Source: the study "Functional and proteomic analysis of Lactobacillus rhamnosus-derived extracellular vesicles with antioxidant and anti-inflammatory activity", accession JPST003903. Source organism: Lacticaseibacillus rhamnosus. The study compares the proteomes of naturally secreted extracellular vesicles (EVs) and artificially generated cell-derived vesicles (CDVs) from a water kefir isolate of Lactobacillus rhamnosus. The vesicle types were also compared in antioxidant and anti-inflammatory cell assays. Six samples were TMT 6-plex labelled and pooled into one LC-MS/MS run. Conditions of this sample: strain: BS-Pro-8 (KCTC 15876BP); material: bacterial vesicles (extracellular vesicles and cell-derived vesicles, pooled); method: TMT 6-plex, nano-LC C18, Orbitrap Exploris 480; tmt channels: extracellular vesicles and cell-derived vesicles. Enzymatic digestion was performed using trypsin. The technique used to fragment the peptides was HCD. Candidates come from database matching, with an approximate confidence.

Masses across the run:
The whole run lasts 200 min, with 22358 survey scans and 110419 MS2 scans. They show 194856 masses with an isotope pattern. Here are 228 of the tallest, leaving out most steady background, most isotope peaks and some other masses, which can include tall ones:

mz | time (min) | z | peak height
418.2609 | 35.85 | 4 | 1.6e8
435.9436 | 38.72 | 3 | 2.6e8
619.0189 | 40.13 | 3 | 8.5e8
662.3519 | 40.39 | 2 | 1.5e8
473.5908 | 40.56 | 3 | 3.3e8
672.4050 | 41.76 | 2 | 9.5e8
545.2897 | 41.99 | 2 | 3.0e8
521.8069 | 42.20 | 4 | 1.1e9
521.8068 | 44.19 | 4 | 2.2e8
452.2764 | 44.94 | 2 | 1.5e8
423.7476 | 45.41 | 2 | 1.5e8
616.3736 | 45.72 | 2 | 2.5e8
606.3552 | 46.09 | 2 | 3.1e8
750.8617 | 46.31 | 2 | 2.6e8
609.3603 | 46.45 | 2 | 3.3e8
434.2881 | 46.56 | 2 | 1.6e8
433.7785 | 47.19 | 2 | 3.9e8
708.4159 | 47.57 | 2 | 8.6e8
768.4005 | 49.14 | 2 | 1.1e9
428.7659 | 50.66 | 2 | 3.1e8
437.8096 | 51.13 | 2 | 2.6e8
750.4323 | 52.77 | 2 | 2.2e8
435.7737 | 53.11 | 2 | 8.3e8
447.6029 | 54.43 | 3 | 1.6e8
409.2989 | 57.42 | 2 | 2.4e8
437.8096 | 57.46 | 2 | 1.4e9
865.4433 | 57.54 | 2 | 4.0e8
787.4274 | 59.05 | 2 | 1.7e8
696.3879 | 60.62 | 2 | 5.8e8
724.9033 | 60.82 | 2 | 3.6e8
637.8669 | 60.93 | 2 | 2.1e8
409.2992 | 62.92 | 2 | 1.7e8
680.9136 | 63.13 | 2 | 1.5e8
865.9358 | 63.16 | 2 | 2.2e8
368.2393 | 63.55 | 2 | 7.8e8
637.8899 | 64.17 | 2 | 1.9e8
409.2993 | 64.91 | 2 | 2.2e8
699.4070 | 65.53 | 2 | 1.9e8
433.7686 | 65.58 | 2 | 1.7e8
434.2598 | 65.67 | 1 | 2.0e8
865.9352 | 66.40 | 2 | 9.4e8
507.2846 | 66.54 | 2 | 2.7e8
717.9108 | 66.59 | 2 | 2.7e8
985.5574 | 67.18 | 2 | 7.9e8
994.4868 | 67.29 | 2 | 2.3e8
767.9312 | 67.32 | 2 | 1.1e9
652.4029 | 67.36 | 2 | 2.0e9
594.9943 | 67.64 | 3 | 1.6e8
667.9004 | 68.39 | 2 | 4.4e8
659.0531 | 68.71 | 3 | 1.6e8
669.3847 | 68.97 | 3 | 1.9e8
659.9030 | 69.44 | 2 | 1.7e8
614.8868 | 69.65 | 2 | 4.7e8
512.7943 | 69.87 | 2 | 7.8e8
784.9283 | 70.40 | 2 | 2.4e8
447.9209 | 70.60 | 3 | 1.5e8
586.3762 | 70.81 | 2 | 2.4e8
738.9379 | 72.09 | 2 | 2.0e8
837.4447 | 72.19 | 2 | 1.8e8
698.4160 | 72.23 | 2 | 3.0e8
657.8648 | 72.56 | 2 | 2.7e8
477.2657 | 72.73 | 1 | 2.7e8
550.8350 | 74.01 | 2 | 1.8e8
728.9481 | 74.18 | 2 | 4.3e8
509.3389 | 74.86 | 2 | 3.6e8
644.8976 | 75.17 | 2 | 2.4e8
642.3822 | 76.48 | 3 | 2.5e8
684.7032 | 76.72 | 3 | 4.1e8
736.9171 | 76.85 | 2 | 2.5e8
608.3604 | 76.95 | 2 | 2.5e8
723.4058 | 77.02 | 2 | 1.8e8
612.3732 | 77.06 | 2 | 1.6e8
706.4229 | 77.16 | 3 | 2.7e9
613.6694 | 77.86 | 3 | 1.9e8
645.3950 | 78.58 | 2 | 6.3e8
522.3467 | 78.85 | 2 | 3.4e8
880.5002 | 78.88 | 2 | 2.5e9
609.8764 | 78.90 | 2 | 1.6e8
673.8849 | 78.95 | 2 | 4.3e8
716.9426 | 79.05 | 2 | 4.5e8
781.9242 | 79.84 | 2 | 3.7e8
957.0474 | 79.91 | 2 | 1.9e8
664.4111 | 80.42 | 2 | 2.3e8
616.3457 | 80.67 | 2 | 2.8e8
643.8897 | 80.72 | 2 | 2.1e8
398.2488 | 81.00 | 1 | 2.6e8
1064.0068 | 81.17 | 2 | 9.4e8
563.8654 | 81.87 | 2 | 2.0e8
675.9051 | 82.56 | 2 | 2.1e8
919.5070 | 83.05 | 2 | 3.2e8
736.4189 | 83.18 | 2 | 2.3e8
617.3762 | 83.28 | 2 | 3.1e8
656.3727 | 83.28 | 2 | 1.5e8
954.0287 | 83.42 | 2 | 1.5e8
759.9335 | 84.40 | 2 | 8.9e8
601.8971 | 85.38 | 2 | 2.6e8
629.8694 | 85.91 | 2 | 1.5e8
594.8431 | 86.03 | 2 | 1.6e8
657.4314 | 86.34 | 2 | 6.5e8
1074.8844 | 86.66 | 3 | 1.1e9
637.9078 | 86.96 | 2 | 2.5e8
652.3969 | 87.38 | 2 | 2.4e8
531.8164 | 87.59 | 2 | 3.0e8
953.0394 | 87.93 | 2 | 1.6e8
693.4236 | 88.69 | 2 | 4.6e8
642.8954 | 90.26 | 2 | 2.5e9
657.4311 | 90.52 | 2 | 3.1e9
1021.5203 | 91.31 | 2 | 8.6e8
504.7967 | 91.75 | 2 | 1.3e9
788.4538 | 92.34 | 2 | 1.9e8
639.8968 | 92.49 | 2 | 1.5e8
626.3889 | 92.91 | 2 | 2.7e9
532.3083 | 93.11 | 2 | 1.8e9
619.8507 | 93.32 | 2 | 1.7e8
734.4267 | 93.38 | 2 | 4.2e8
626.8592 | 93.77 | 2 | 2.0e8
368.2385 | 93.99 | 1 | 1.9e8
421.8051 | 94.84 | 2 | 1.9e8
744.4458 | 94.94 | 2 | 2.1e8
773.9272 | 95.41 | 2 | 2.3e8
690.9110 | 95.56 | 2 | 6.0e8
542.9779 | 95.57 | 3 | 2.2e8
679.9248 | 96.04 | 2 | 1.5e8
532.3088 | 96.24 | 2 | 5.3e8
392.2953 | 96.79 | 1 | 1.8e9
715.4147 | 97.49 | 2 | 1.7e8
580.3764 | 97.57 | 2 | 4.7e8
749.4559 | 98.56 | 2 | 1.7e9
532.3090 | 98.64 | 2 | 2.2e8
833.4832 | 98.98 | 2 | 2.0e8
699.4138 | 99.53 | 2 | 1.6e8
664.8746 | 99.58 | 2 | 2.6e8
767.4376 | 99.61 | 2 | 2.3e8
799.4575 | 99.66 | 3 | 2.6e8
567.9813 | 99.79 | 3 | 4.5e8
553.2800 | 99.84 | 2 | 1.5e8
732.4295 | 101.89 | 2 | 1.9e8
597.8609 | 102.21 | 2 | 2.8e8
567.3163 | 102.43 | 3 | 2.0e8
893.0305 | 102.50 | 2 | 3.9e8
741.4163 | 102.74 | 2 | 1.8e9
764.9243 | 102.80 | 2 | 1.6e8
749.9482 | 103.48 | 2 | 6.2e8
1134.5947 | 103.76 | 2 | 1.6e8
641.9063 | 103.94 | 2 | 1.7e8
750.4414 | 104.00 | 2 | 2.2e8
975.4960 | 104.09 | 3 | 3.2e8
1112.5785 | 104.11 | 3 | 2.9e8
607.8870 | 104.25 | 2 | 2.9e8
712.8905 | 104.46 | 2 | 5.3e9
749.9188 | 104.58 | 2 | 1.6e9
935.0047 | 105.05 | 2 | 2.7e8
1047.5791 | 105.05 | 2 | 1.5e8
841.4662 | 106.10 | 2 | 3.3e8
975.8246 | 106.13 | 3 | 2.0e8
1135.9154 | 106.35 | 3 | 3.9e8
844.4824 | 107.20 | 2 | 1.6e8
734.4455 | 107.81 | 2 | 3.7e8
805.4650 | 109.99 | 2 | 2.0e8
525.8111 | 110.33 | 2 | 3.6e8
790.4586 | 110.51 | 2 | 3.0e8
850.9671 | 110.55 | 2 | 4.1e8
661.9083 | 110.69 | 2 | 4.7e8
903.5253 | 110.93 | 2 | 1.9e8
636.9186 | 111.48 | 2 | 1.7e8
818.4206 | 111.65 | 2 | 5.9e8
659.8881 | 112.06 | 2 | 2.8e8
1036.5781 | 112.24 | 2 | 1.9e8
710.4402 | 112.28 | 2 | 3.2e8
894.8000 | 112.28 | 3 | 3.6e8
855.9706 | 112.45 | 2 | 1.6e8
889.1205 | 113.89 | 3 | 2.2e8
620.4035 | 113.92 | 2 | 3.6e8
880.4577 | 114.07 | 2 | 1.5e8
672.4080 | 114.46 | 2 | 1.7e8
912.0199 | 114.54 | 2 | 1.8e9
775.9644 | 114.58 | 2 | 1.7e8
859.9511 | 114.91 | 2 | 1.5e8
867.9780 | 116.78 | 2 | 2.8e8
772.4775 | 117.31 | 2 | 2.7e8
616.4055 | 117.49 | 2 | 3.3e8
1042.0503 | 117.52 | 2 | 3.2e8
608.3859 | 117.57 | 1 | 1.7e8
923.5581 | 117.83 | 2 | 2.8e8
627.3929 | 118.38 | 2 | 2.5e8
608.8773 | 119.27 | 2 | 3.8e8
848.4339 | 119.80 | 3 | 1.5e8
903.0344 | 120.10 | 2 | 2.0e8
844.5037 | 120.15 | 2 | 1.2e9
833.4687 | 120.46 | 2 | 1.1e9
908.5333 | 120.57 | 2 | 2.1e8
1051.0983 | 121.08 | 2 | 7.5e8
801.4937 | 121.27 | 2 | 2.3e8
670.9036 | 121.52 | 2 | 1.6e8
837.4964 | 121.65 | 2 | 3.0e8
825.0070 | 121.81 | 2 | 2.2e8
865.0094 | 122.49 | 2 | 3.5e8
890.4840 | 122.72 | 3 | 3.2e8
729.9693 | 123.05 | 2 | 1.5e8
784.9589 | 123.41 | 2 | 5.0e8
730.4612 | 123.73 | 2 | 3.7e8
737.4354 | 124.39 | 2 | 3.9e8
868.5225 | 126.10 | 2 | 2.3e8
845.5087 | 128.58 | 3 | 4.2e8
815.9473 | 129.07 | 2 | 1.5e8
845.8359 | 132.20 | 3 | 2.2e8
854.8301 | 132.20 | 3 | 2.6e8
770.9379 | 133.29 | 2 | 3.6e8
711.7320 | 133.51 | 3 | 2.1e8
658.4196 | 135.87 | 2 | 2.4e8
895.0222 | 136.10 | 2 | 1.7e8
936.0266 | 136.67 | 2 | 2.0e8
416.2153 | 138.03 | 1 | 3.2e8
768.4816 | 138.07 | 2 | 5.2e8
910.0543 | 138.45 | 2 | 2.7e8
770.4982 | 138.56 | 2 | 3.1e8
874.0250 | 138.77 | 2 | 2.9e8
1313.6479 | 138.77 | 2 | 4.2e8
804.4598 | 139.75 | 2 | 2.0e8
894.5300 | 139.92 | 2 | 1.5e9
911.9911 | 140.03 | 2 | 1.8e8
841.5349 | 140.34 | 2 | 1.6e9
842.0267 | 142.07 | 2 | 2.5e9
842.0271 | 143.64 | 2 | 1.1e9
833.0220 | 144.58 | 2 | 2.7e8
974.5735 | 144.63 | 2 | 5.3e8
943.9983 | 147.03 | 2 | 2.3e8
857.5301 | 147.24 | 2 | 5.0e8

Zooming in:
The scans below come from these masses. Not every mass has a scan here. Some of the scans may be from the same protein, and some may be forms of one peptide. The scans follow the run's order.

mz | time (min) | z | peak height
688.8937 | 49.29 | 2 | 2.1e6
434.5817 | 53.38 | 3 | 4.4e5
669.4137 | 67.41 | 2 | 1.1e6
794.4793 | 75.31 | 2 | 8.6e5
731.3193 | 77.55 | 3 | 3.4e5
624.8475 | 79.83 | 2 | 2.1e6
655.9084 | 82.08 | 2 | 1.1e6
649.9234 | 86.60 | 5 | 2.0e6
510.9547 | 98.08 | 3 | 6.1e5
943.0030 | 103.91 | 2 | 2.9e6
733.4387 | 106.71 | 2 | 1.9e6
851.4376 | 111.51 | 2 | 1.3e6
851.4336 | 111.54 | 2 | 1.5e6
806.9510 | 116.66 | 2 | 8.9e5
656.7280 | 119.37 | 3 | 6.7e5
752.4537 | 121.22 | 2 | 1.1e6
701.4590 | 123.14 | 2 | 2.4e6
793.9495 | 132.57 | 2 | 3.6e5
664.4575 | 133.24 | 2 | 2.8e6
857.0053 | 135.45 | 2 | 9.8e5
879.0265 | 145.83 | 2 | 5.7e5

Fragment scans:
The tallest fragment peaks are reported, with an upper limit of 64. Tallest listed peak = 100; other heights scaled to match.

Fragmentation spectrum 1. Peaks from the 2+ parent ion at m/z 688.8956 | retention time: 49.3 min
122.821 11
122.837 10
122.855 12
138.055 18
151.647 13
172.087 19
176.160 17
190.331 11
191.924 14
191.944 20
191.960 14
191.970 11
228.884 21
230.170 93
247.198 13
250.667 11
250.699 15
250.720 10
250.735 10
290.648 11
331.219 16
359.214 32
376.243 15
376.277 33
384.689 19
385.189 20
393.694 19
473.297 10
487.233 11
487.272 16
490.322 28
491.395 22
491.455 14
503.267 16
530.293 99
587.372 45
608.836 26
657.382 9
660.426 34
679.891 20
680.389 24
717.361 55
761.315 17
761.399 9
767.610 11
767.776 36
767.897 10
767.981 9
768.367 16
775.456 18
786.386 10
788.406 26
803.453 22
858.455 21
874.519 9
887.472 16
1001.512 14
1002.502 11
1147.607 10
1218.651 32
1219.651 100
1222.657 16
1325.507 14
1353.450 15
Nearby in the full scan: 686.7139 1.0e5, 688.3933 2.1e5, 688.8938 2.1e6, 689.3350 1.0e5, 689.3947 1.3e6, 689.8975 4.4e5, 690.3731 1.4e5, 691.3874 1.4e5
Candidate: (+229.16)-GSEVDAVNK(+229.16)
Match confidence: 0.99
Source protein: FAD:protein FMN transferase (H0N82_12730, A0A7Z9B9R0)
What each peak is: tag ion = 230.17 | y(1) = 376.28 | y(2)-17 = 473.30 | y(2) = 490.32 | b(3) = 503.27 | y(4) = 660.43 | precursor-18^2 = 679.89 | precursor-17^2 = 680.39 | b(5) = 717.36 | y(5) = 775.46 | b(6) = 788.41 | y(6) = 874.52 | b(7) = 887.47 | b(8) = 1001.51

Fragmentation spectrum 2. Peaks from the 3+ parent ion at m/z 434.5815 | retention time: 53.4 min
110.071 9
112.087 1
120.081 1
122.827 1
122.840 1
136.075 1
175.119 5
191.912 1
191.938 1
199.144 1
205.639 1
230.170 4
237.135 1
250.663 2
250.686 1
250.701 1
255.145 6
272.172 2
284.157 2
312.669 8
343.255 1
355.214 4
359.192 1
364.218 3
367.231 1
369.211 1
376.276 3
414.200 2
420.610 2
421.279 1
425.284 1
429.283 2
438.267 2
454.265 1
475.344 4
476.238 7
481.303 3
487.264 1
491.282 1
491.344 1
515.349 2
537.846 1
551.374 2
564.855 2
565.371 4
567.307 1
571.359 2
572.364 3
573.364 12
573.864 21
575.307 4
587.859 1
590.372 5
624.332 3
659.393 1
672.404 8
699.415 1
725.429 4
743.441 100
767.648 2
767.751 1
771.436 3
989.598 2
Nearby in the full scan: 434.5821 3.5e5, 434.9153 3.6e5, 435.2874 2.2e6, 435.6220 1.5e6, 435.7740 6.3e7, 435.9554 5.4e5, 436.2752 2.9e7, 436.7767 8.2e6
Candidate: (+229.16)-MDVHDVK(+229.16)
Match confidence: 0.99
Source protein: Probable GTP-binding protein EngB (engB, A0A171J990)
What each peak is: immonium H = 110.07 | tag ion = 230.17 | y(4)-18^2 = 355.21 | y(4)^2 = 364.22 | y(1) = 376.28 | b(5)^2 = 414.20 | y(2) = 475.34 | b(2) = 476.24 | y(3)-18 = 572.36 | b(3) = 575.31 | y(3) = 590.37

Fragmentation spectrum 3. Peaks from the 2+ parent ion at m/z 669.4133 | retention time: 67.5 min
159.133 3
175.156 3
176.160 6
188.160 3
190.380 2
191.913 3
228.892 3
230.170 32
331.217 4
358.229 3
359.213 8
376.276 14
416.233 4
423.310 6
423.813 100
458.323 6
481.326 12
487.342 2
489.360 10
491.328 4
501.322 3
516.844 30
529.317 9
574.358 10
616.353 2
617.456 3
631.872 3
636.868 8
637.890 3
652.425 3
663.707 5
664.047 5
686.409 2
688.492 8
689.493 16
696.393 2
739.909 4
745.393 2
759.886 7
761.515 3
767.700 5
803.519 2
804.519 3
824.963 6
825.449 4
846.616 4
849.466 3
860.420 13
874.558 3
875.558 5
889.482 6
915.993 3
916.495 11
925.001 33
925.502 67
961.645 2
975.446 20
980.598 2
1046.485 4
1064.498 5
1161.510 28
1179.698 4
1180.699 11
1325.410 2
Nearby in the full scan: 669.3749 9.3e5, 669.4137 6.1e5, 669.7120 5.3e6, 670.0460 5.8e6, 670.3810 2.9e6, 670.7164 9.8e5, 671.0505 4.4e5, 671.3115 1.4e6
Candidate: (+229.16)-QQTVYLK(+229.16)
Match confidence: 0.90
Source protein: FAD:protein FMN transferase (H0N82_12730, A0A7Z9B9R0)
What each peak is: tag ion = 230.17 | b(1) = 358.23 | y(1) = 376.28 | y(2) = 489.36 | y(3) = 652.43 | b(4) = 686.41 | b(5) = 849.47 | y(6) = 980.60

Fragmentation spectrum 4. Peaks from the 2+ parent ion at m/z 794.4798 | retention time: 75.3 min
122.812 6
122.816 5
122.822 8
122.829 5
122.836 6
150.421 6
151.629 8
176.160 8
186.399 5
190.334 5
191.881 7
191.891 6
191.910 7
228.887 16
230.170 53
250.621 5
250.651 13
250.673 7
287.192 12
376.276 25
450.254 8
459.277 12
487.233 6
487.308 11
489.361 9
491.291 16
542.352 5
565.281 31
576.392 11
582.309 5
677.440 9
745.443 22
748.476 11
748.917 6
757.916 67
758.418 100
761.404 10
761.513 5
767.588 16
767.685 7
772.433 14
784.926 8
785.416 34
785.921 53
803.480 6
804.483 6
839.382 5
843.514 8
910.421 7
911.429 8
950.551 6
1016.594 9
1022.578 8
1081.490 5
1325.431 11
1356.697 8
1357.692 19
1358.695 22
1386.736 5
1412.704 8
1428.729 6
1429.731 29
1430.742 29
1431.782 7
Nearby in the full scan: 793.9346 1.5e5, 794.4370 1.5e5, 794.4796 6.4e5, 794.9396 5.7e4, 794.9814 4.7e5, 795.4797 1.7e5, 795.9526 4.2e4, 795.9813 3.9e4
Candidate: (+229.16)-GTAIGTLPASNK(+229.16)
Match confidence: 0.90
Source protein: FAD:protein FMN transferase (H0N82_12730, A0A7Z9B9R0)
What each peak is: tag ion = 230.17 | b(1) = 287.19 | y(1) = 376.28 | b(3) = 459.28 | y(5) = 745.44 | b(7) = 843.51 | y(8) = 1016.59

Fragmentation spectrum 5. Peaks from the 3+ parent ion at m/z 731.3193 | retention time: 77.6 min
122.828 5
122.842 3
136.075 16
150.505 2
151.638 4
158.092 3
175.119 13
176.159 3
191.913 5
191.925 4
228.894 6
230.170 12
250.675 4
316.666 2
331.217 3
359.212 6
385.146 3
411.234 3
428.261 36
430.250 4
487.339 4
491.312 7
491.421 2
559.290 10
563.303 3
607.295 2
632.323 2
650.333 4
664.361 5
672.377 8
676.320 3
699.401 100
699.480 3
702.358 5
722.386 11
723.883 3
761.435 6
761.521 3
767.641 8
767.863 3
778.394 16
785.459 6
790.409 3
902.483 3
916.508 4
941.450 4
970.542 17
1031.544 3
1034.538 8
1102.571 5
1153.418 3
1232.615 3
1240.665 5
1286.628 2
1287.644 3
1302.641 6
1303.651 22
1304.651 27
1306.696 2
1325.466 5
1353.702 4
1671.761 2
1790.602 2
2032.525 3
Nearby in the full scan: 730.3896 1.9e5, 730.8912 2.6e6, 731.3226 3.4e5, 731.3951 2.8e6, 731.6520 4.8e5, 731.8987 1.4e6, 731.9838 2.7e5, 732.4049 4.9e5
Candidate: (+229.16)-DAFSQYVDEQEEHHDN
Match confidence: 0.90
Source protein: GntR family transcriptional regulator (BWR10_09250, A0A0D6U953)
What each peak is: immonium Y = 136.08 | tag ion = 230.17 | y(3) = 385.15 | b(3) = 563.30 | b(4)-18 = 632.32 | b(4) = 650.33 | b(5) = 778.39 | b(6) = 941.45

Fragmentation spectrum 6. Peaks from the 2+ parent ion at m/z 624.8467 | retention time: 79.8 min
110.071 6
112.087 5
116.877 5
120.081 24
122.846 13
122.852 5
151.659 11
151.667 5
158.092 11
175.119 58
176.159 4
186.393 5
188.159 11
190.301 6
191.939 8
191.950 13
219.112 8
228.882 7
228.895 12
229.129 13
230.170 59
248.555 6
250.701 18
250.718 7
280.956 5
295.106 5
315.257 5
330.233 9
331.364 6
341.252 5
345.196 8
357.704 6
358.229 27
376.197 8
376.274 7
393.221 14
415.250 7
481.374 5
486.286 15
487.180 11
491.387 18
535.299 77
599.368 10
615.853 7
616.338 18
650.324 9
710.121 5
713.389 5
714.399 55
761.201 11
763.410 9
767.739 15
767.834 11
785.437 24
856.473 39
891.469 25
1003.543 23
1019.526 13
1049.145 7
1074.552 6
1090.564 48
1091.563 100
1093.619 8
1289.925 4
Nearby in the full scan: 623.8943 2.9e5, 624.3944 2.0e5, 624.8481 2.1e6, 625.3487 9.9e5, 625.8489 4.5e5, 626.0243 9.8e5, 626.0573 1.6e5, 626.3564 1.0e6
Candidate: (+229.16)-QGALDAAFAR
Match confidence: 0.99
Source protein: FAD:protein FMN transferase (H0N82_12730, A0A7Z9B9R0)
What each peak is: immonium R-17 = 112.09 | immonium F = 120.08 | y(1)-17 = 158.09 | y(1) = 175.12 | internal-AF = 219.11 | y(2)-17 = 229.13 | tag ion = 230.17 | a(1) = 330.23 | b(1) = 358.23 | y(3)-17 = 376.20 | y(3) = 393.22 | b(2) = 415.25 | b(3) = 486.29 | y(5) = 535.30 | b(4) = 599.37 | precursor-17^2 = 616.34 | y(6) = 650.32 | b(5) = 714.40 | y(7) = 763.41 | b(6) = 785.44 | b(7) = 856.47 | y(9) = 891.47 | b(8) = 1003.54

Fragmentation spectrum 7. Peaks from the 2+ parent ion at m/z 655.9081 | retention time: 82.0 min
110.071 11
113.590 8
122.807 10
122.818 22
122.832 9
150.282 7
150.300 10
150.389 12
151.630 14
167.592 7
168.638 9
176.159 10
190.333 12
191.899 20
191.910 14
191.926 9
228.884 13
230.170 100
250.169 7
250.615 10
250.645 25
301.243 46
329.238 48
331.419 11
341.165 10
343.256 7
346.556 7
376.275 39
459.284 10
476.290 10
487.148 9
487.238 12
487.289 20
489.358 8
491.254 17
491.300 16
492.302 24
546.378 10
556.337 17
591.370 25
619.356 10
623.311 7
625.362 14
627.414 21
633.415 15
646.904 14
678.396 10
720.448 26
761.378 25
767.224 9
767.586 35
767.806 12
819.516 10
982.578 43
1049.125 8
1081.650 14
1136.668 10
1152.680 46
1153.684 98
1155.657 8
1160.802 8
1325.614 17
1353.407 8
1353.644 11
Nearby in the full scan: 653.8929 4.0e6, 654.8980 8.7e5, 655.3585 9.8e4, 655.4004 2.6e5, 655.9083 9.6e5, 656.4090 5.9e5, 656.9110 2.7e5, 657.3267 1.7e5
Candidate: (+229.16)-VYVSSGLK(+229.16)
Match confidence: 0.99
Source protein: FAD:protein FMN transferase (H0N82_12730, A0A7Z9B9R0)
What each peak is: tag ion = 230.17 | a(1) = 301.24 | b(1) = 329.24 | y(1) = 376.28 | y(2) = 489.36 | b(2) = 492.30 | y(3) = 546.38 | b(3) = 591.37 | y(4) = 633.42 | precursor-18^2 = 646.90 | b(4) = 678.40 | y(5) = 720.45 | y(6) = 819.52 | y(7) = 982.58

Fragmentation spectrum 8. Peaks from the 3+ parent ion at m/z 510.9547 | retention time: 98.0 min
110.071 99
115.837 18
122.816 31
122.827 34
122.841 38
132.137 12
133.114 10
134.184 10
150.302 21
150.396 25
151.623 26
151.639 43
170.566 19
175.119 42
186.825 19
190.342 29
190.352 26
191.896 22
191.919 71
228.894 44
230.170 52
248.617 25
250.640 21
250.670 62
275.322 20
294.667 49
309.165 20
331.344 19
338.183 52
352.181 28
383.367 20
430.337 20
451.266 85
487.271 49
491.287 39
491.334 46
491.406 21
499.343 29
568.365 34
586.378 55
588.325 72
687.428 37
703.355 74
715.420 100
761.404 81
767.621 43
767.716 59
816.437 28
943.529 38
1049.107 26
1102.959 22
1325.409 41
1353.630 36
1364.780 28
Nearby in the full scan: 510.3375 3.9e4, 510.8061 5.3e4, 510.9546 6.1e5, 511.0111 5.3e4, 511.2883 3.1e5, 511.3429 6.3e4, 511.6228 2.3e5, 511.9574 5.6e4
Candidate: (+229.16)-VIGSELDHLYR
Match confidence: 0.99
Source protein: GntR family transcriptional regulator (BWR10_09250, A0A0D6U953)
What each peak is: immonium H = 110.07 | y(1) = 175.12 | tag ion = 230.17 | y(4)^2 = 294.67 | y(2) = 338.18 | y(5)^2 = 352.18 | y(3) = 451.27 | b(3) = 499.34 | b(4)-18 = 568.37 | b(4) = 586.38 | y(4) = 588.33 | a(5) = 687.43 | y(5) = 703.36 | b(5) = 715.42 | y(6) = 816.44 | b(7) = 943.53

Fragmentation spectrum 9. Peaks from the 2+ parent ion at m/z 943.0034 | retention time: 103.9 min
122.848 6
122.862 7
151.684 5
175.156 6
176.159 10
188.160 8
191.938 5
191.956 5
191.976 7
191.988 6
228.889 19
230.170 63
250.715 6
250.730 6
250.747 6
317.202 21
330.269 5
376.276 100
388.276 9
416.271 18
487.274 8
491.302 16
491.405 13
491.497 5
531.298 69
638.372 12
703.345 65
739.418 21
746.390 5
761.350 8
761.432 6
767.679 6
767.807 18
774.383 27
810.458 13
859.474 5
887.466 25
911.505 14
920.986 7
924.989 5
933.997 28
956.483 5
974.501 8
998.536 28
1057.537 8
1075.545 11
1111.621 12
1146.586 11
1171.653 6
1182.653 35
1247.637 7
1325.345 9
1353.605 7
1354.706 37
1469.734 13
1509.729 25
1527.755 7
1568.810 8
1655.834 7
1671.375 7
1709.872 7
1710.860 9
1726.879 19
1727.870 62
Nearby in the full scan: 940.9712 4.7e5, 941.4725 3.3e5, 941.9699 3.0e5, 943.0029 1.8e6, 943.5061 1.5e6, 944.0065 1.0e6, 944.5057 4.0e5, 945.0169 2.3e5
Candidate: (+229.16)-SVDGDALSTATFDK(+229.16)
Match confidence: 0.99
Source protein: FAD:protein FMN transferase (H0N82_12730, A0A7Z9B9R0)
What each peak is: tag ion = 230.17 | b(1) = 317.20 | y(1) = 376.28 | a(2) = 388.28 | b(2) = 416.27 | y(2) = 491.30 | b(3) = 531.30 | y(3) = 638.37 | b(5) = 703.35 | y(4) = 739.42 | a(6) = 746.39 | b(6) = 774.38 | y(5) = 810.46 | a(7) = 859.47 | b(7) = 887.47 | y(6) = 911.51 | precursor-18^2 = 934.00 | b(8)-18 = 956.48 | b(8) = 974.50 | y(7) = 998.54 | b(9)-18 = 1057.54 | b(9) = 1075.55 | y(8) = 1111.62 | b(10) = 1146.59 | y(9) = 1182.65 | b(11) = 1247.64 | y(11) = 1354.71 | y(12) = 1469.73 | b(13) = 1509.73 | y(13) = 1568.81

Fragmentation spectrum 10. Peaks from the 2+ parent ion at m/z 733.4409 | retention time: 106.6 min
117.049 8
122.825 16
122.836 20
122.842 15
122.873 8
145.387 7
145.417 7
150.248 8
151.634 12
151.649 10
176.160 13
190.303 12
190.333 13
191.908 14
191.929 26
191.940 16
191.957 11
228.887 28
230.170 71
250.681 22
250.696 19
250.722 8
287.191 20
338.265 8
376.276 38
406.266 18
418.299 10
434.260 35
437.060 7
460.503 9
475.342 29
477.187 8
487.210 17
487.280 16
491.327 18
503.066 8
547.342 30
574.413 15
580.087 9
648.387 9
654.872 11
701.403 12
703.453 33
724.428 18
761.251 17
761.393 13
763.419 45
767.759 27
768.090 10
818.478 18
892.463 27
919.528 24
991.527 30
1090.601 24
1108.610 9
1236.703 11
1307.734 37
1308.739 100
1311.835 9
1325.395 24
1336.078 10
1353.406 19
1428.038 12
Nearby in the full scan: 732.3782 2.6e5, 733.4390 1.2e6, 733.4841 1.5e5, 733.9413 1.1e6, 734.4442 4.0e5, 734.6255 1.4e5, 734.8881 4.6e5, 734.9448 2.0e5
Candidate: (+229.16)-GFITDEVVK(+229.16)
Match confidence: 0.99
Source protein: FAD:protein FMN transferase (H0N82_12730, A0A7Z9B9R0)
What each peak is: tag ion = 230.17 | b(1) = 287.19 | y(1) = 376.28 | a(2) = 406.27 | b(2) = 434.26 | y(2) = 475.34 | b(3) = 547.34 | y(3) = 574.41 | b(4) = 648.39 | y(4) = 703.45 | precursor-18^2 = 724.43 | b(5) = 763.42 | y(5) = 818.48 | b(6) = 892.46 | y(6) = 919.53 | b(7) = 991.53 | b(8) = 1090.60

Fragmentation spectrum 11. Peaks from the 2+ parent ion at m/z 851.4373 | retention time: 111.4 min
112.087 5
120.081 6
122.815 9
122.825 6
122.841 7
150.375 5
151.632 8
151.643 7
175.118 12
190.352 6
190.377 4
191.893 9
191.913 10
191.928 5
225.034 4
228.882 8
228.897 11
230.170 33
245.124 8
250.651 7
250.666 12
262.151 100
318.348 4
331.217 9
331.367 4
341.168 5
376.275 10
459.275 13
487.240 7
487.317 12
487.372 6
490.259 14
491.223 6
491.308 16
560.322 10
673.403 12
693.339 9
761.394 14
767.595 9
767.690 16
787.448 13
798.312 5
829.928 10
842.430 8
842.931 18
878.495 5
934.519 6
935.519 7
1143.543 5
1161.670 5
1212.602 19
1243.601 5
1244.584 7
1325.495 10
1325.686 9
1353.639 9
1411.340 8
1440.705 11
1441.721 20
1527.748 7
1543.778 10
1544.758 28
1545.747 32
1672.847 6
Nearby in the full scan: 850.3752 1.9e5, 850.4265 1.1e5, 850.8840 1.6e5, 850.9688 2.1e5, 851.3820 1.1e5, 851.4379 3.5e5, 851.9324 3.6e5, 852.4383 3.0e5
Candidate: (+229.16)-TQTLNFYDLDSR
Match confidence: 0.99
Source protein: Probable GTP-binding protein EngB (engB, A0A171J990)
What each peak is: immonium R-17 = 112.09 | immonium F = 120.08 | y(1) = 175.12 | tag ion = 230.17 | y(2)-17 = 245.12 | y(2) = 262.15 | b(1) = 331.22 | b(2) = 459.28 | y(4) = 490.26 | b(3) = 560.32 | b(4) = 673.40 | b(5) = 787.45 | precursor-18^2 = 842.43 | precursor-17^2 = 842.93 | b(6) = 934.52 | b(8) = 1212.60 | y(10) = 1243.60 | b(9) = 1325.69 | y(11)-18 = 1353.64 | b(10) = 1440.71 | b(11) = 1527.75

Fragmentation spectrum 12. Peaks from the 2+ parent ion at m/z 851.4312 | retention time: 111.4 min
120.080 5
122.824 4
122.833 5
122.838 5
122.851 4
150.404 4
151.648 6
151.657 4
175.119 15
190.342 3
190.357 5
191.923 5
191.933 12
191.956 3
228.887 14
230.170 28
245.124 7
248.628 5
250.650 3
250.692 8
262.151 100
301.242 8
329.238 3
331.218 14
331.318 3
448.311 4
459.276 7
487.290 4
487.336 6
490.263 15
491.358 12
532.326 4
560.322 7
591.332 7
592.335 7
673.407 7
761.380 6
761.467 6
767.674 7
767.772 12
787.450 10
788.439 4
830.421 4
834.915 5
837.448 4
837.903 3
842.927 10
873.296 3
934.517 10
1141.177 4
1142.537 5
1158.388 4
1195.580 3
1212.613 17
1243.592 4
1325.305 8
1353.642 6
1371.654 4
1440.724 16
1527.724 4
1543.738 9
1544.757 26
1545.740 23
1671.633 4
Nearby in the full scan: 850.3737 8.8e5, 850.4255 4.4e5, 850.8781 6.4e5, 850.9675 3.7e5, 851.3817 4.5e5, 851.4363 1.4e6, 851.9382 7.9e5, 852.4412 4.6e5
Same precursor as scan 11 and at about the same time. The peaks in common include scan 11's b(5), b(6), b(8), b(10), y(1), y(2), y(4) and y(10).
Candidate: (+229.16)-TQTLNFYDLDSR
Match confidence: 0.90
Source protein: Probable GTP-binding protein EngB (engB, A0A171J990)
What each peak is: immonium F = 120.08 | y(1) = 175.12 | tag ion = 230.17 | y(2)-17 = 245.12 | y(2) = 262.15 | b(1) = 331.22 | b(2) = 459.28 | y(4) = 490.26 | a(3) = 532.33 | b(3) = 560.32 | b(4) = 673.41 | b(5) = 787.45 | precursor-17^2 = 842.93 | b(6) = 934.52 | y(9) = 1142.54 | b(8)-17 = 1195.58 | b(8) = 1212.61 | y(10) = 1243.59 | y(11)-18 = 1353.64 | y(11) = 1371.65 | b(10) = 1440.72

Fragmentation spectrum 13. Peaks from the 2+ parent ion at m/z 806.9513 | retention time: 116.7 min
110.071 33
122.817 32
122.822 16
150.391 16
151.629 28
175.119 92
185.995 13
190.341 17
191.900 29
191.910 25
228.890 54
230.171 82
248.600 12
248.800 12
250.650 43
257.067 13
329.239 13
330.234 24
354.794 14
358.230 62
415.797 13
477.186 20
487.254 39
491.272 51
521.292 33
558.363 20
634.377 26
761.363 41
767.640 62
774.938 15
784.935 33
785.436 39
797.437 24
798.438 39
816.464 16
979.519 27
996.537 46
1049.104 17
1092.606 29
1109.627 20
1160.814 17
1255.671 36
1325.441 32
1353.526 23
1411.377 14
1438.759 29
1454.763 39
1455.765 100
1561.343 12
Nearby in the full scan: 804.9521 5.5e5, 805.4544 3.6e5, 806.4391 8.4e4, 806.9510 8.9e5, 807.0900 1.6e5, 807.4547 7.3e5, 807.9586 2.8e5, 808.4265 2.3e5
Candidate: (+229.16)-QYLYQAIITDR
Match confidence: 0.99
Source protein: GntR family transcriptional regulator (BWR10_09250, A0A0D6U953)
What each peak is: y(1) = 175.12 | tag ion = 230.17 | a(1) = 330.23 | b(1) = 358.23 | y(4)-17 = 487.25 | b(2) = 521.29 | b(3) = 634.38 | b(4) = 797.44 | precursor-17^2 = 798.44 | y(7) = 816.46 | y(8) = 979.52 | b(6) = 996.54 | y(9) = 1092.61 | b(7) = 1109.63 | y(10) = 1255.67

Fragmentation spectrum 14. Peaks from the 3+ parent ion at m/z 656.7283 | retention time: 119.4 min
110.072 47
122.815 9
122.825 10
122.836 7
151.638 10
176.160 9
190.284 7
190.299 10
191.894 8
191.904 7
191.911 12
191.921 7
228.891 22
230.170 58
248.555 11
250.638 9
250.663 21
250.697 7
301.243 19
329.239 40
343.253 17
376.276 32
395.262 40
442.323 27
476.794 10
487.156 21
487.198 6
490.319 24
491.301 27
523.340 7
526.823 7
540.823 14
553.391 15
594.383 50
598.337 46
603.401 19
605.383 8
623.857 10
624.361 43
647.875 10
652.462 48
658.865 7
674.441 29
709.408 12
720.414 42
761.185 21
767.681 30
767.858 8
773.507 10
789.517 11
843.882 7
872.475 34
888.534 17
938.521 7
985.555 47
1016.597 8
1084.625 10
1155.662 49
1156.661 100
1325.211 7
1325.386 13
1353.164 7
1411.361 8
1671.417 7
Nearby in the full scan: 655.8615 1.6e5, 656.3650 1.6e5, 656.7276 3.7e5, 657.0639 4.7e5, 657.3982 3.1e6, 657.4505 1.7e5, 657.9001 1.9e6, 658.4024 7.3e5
Candidate: (+229.16)-LPLVHYQDVALNK(+229.16)
Match confidence: 0.99
Source protein: FAD:protein FMN transferase (H0N82_12730, A0A7Z9B9R0)
What each peak is: immonium H = 110.07 | tag ion = 230.17 | b(1) = 343.25 | y(1) = 376.28 | b(5)^2 = 395.26 | b(6)^2 = 476.79 | y(2) = 490.32 | b(7)^2 = 540.82 | b(3) = 553.39 | b(8)^2 = 598.34 | y(3) = 603.40 | b(9)^2 = 647.88 | b(4) = 652.46 | y(9)^2 = 658.87 | y(4) = 674.44 | y(5) = 773.51 | b(5) = 789.52 | y(6) = 888.53 | y(7) = 1016.60

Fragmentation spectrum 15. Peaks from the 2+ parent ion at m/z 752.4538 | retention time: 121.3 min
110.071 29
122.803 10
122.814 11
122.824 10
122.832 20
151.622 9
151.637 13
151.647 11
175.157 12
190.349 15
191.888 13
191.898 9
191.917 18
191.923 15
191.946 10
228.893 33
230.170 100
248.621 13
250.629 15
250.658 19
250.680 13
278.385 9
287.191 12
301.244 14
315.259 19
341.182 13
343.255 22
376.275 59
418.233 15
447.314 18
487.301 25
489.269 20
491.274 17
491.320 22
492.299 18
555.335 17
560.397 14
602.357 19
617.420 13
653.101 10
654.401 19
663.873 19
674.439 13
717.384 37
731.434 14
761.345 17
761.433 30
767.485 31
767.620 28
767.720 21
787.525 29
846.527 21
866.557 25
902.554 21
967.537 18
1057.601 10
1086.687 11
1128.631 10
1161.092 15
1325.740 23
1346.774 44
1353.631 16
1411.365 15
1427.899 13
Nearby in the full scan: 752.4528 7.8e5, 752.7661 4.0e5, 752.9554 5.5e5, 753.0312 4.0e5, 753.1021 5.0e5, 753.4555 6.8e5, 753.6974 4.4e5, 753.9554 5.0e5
Candidate: (+229.16)-GMAIDLGGIAK(+229.16)
Match confidence: 0.99
Source protein: FAD:protein FMN transferase (H0N82_12730, A0A7Z9B9R0)
What each peak is: tag ion = 230.17 | b(1) = 287.19 | y(1) = 376.28 | b(2) = 418.23 | y(2) = 447.31 | b(3) = 489.27 | y(3) = 560.40 | b(4) = 602.36 | y(4) = 617.42 | y(5) = 674.44 | b(5) = 717.38 | y(6) = 787.53 | y(7) = 902.55 | b(9) = 1057.60 | y(9) = 1086.69 | b(10) = 1128.63
Looks chimeric with: (+229.16)-IPDVLVPYM(+15.99)HGQTAIK(+229.16)/3 at m/z 752.77, with b(3) = 555.34 | b(4) = 654.40 | b(5) = 767.49 | y(6) = 846.53 | b(6) = 866.56

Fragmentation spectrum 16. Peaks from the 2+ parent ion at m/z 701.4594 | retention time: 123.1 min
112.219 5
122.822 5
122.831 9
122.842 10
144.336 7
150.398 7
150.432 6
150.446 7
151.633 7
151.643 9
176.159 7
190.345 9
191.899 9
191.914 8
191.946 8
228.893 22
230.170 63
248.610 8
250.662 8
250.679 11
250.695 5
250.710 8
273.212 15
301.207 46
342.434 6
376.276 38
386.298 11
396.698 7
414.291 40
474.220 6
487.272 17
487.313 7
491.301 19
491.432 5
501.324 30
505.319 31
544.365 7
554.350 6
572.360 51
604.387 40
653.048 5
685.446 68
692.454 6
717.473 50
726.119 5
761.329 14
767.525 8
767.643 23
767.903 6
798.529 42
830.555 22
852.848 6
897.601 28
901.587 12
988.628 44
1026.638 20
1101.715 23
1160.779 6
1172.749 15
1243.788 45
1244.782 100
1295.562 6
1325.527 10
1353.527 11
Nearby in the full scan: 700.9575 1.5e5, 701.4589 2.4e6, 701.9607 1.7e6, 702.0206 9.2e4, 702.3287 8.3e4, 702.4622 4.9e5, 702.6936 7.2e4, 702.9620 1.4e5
Candidate: (+229.16)-ALSAILVEK(+229.16)
Match confidence: 0.99
Source protein: Endonuclease III (nth, A0AAP8J1S1)
What each peak is: tag ion = 230.17 | a(1) = 273.21 | b(1) = 301.21 | y(1) = 376.28 | a(2) = 386.30 | b(2) = 414.29 | y(2)-18 = 487.31 | b(3) = 501.32 | y(2) = 505.32 | a(4) = 544.37 | b(4)-18 = 554.35 | b(4) = 572.36 | y(3) = 604.39 | b(5) = 685.45 | precursor-18^2 = 692.45 | y(4) = 717.47 | b(6) = 798.53 | y(5) = 830.56 | b(7) = 897.60 | y(6) = 901.59 | y(7) = 988.63 | b(8) = 1026.64 | y(8) = 1101.72

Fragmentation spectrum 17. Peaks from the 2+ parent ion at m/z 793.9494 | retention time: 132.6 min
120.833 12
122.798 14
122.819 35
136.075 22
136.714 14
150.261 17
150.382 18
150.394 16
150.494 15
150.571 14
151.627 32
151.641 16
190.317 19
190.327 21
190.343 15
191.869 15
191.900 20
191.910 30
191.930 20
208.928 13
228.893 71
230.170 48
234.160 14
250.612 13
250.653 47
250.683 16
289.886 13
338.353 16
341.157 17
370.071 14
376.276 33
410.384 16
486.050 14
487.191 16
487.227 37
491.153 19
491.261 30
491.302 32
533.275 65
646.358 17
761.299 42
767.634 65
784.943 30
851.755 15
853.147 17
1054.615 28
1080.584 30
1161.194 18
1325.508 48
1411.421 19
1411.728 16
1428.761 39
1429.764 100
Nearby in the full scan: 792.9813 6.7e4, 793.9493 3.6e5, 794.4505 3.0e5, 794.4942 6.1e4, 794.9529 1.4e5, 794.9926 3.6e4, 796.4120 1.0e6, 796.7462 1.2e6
Candidate: (+229.16)-STDISSLFMK(+229.16)
Match confidence: 0.45
Lower-ranked matches: anything else - 0.55
Source protein: Cytosine permease (H0N82_13430, A0A853J7L4), if the peptide is right
What each peak is: tag ion = 230.17 | y(1) = 376.28 | b(3) = 533.28 | b(4) = 646.36 | precursor-18^2 = 784.94 | y(7) = 1054.62 | b(8) = 1080.58

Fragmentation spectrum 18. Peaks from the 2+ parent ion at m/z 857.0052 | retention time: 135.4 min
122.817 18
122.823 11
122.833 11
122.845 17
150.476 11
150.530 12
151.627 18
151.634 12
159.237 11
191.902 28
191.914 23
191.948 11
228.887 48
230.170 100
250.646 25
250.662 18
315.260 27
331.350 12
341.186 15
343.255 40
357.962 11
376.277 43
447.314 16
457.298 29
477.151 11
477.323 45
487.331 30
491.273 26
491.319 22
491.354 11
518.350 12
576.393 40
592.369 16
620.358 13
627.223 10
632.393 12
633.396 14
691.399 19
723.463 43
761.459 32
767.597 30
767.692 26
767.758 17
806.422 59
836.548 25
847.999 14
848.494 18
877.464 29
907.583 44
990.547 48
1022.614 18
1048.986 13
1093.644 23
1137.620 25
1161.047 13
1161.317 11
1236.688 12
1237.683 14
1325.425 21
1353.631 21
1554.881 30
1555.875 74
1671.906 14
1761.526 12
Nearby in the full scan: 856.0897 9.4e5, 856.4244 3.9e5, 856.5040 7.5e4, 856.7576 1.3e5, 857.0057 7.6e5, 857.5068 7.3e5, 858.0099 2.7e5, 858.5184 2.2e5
Candidate: (+229.16)-LNYADAIFVTK(+229.16)
Match confidence: 0.99
Source protein: FAD:protein FMN transferase (H0N82_12730, A0A7Z9B9R0)
What each peak is: tag ion = 230.17 | a(1) = 315.26 | b(1) = 343.26 | y(1) = 376.28 | b(2) = 457.30 | y(2) = 477.32 | y(3) = 576.39 | a(3) = 592.37 | b(3) = 620.36 | b(4) = 691.40 | y(4) = 723.46 | b(5) = 806.42 | y(5) = 836.55 | precursor-18^2 = 848.00 | precursor-17^2 = 848.49 | b(6) = 877.46 | y(6) = 907.58 | b(7) = 990.55 | y(7) = 1022.61 | y(8) = 1093.64 | b(8) = 1137.62 | b(9) = 1236.69 | b(9)+i = 1237.68

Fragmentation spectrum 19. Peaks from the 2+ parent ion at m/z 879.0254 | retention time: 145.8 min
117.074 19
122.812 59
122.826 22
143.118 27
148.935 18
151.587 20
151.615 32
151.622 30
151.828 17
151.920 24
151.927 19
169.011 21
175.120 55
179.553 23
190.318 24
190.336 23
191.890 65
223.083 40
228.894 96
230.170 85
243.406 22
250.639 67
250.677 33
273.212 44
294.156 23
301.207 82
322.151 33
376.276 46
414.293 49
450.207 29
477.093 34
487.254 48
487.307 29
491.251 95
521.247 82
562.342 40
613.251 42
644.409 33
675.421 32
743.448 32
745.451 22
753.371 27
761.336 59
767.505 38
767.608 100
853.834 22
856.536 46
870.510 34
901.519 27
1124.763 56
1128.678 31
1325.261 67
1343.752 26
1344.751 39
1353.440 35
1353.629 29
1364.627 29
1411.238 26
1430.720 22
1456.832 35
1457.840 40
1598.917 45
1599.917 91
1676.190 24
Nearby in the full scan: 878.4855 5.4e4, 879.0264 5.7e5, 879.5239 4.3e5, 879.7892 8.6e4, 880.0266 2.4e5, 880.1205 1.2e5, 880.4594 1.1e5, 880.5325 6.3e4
Candidate: (+229.16)-ALSELIQEGVLVTR
Match confidence: 0.75
Lower-ranked matches: anything else - 0.25
Source protein: GntR family transcriptional regulator (BWR10_09250, A0A0D6U953), if the peptide is right
What each peak is: y(1) = 175.12 | tag ion = 230.17 | a(1) = 273.21 | b(1) = 301.21 | b(2) = 414.29 | y(6) = 644.41 | b(5) = 743.45 | b(6) = 856.54 | precursor-17^2 = 870.51 | y(8) = 901.52 | y(12) = 1343.75 | y(12)+i = 1344.75 | y(13) = 1456.83 | y(13)+i = 1457.84

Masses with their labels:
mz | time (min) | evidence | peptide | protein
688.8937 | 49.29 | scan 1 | (+229.16)-GSEVDAVNK(+229.16) | FAD:protein FMN transferase (A0A7Z9B9R0)
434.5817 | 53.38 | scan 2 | (+229.16)-MDVHDVK(+229.16) | engB
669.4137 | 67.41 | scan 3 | (+229.16)-QQTVYLK(+229.16) | FAD:protein FMN transferase (A0A7Z9B9R0)
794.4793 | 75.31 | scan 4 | (+229.16)-GTAIGTLPASNK(+229.16) | FAD:protein FMN transferase (A0A7Z9B9R0)
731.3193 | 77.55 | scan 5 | (+229.16)-DAFSQYVDEQEEHHDN | GntR family transcriptional regulator (A0A0D6U953)
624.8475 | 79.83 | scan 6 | (+229.16)-QGALDAAFAR | FAD:protein FMN transferase (A0A7Z9B9R0)
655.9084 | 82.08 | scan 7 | (+229.16)-VYVSSGLK(+229.16) | FAD:protein FMN transferase (A0A7Z9B9R0)
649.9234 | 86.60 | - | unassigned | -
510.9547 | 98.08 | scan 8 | (+229.16)-VIGSELDHLYR | GntR family transcriptional regulator (A0A0D6U953)
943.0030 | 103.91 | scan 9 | (+229.16)-SVDGDALSTATFDK(+229.16) | FAD:protein FMN transferase (A0A7Z9B9R0)
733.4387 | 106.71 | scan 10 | (+229.16)-GFITDEVVK(+229.16) | FAD:protein FMN transferase (A0A7Z9B9R0)
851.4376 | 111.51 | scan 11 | (+229.16)-TQTLNFYDLDSR | engB
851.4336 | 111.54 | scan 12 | (+229.16)-TQTLNFYDLDSR | engB
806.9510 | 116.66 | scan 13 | (+229.16)-QYLYQAIITDR | GntR family transcriptional regulator (A0A0D6U953)
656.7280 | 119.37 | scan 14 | (+229.16)-LPLVHYQDVALNK(+229.16) | FAD:protein FMN transferase (A0A7Z9B9R0)
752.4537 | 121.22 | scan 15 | (+229.16)-GMAIDLGGIAK(+229.16) | FAD:protein FMN transferase (A0A7Z9B9R0)
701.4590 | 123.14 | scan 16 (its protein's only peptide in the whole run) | (+229.16)-ALSAILVEK(+229.16) | nth (rests on one peptide)
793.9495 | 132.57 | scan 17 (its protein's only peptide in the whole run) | (+229.16)-STDISSLFMK(+229.16) (only a guess) | Cytosine permease (A0A853J7L4), if the peptide is right (rests on one peptide)
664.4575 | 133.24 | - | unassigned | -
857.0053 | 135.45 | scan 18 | (+229.16)-LNYADAIFVTK(+229.16) | FAD:protein FMN transferase (A0A7Z9B9R0)
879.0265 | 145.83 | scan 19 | (+229.16)-ALSELIQEGVLVTR (uncertain) | GntR family transcriptional regulator (A0A0D6U953), if the peptide is right

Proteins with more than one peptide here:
- Scans 1, 3, 4, 6, 7, 9, 10, 14, 15 and 18: 10 peptides of FAD:protein FMN transferase (H0N82_12730, A0A7Z9B9R0). These scans cover residues 57-66, 80-88, 149-161, 163-169, 172-191, 235-246, 291-304, 316-326 and 330-337 of its 354 residues.
- Scans 2, 11 and 12: 2 peptides of Probable GTP-binding protein EngB (engB, A0A171J990). These scans cover residues 1-7 and 59-70 of its 199 residues.
- Scans 5, 8 and 13: 3 peptides of GntR family transcriptional regulator (BWR10_09250, A0A0D6U953). These scans cover residues 15-25, 86-96 and 110-125 of its 125 residues. Scan 19 may belong here too.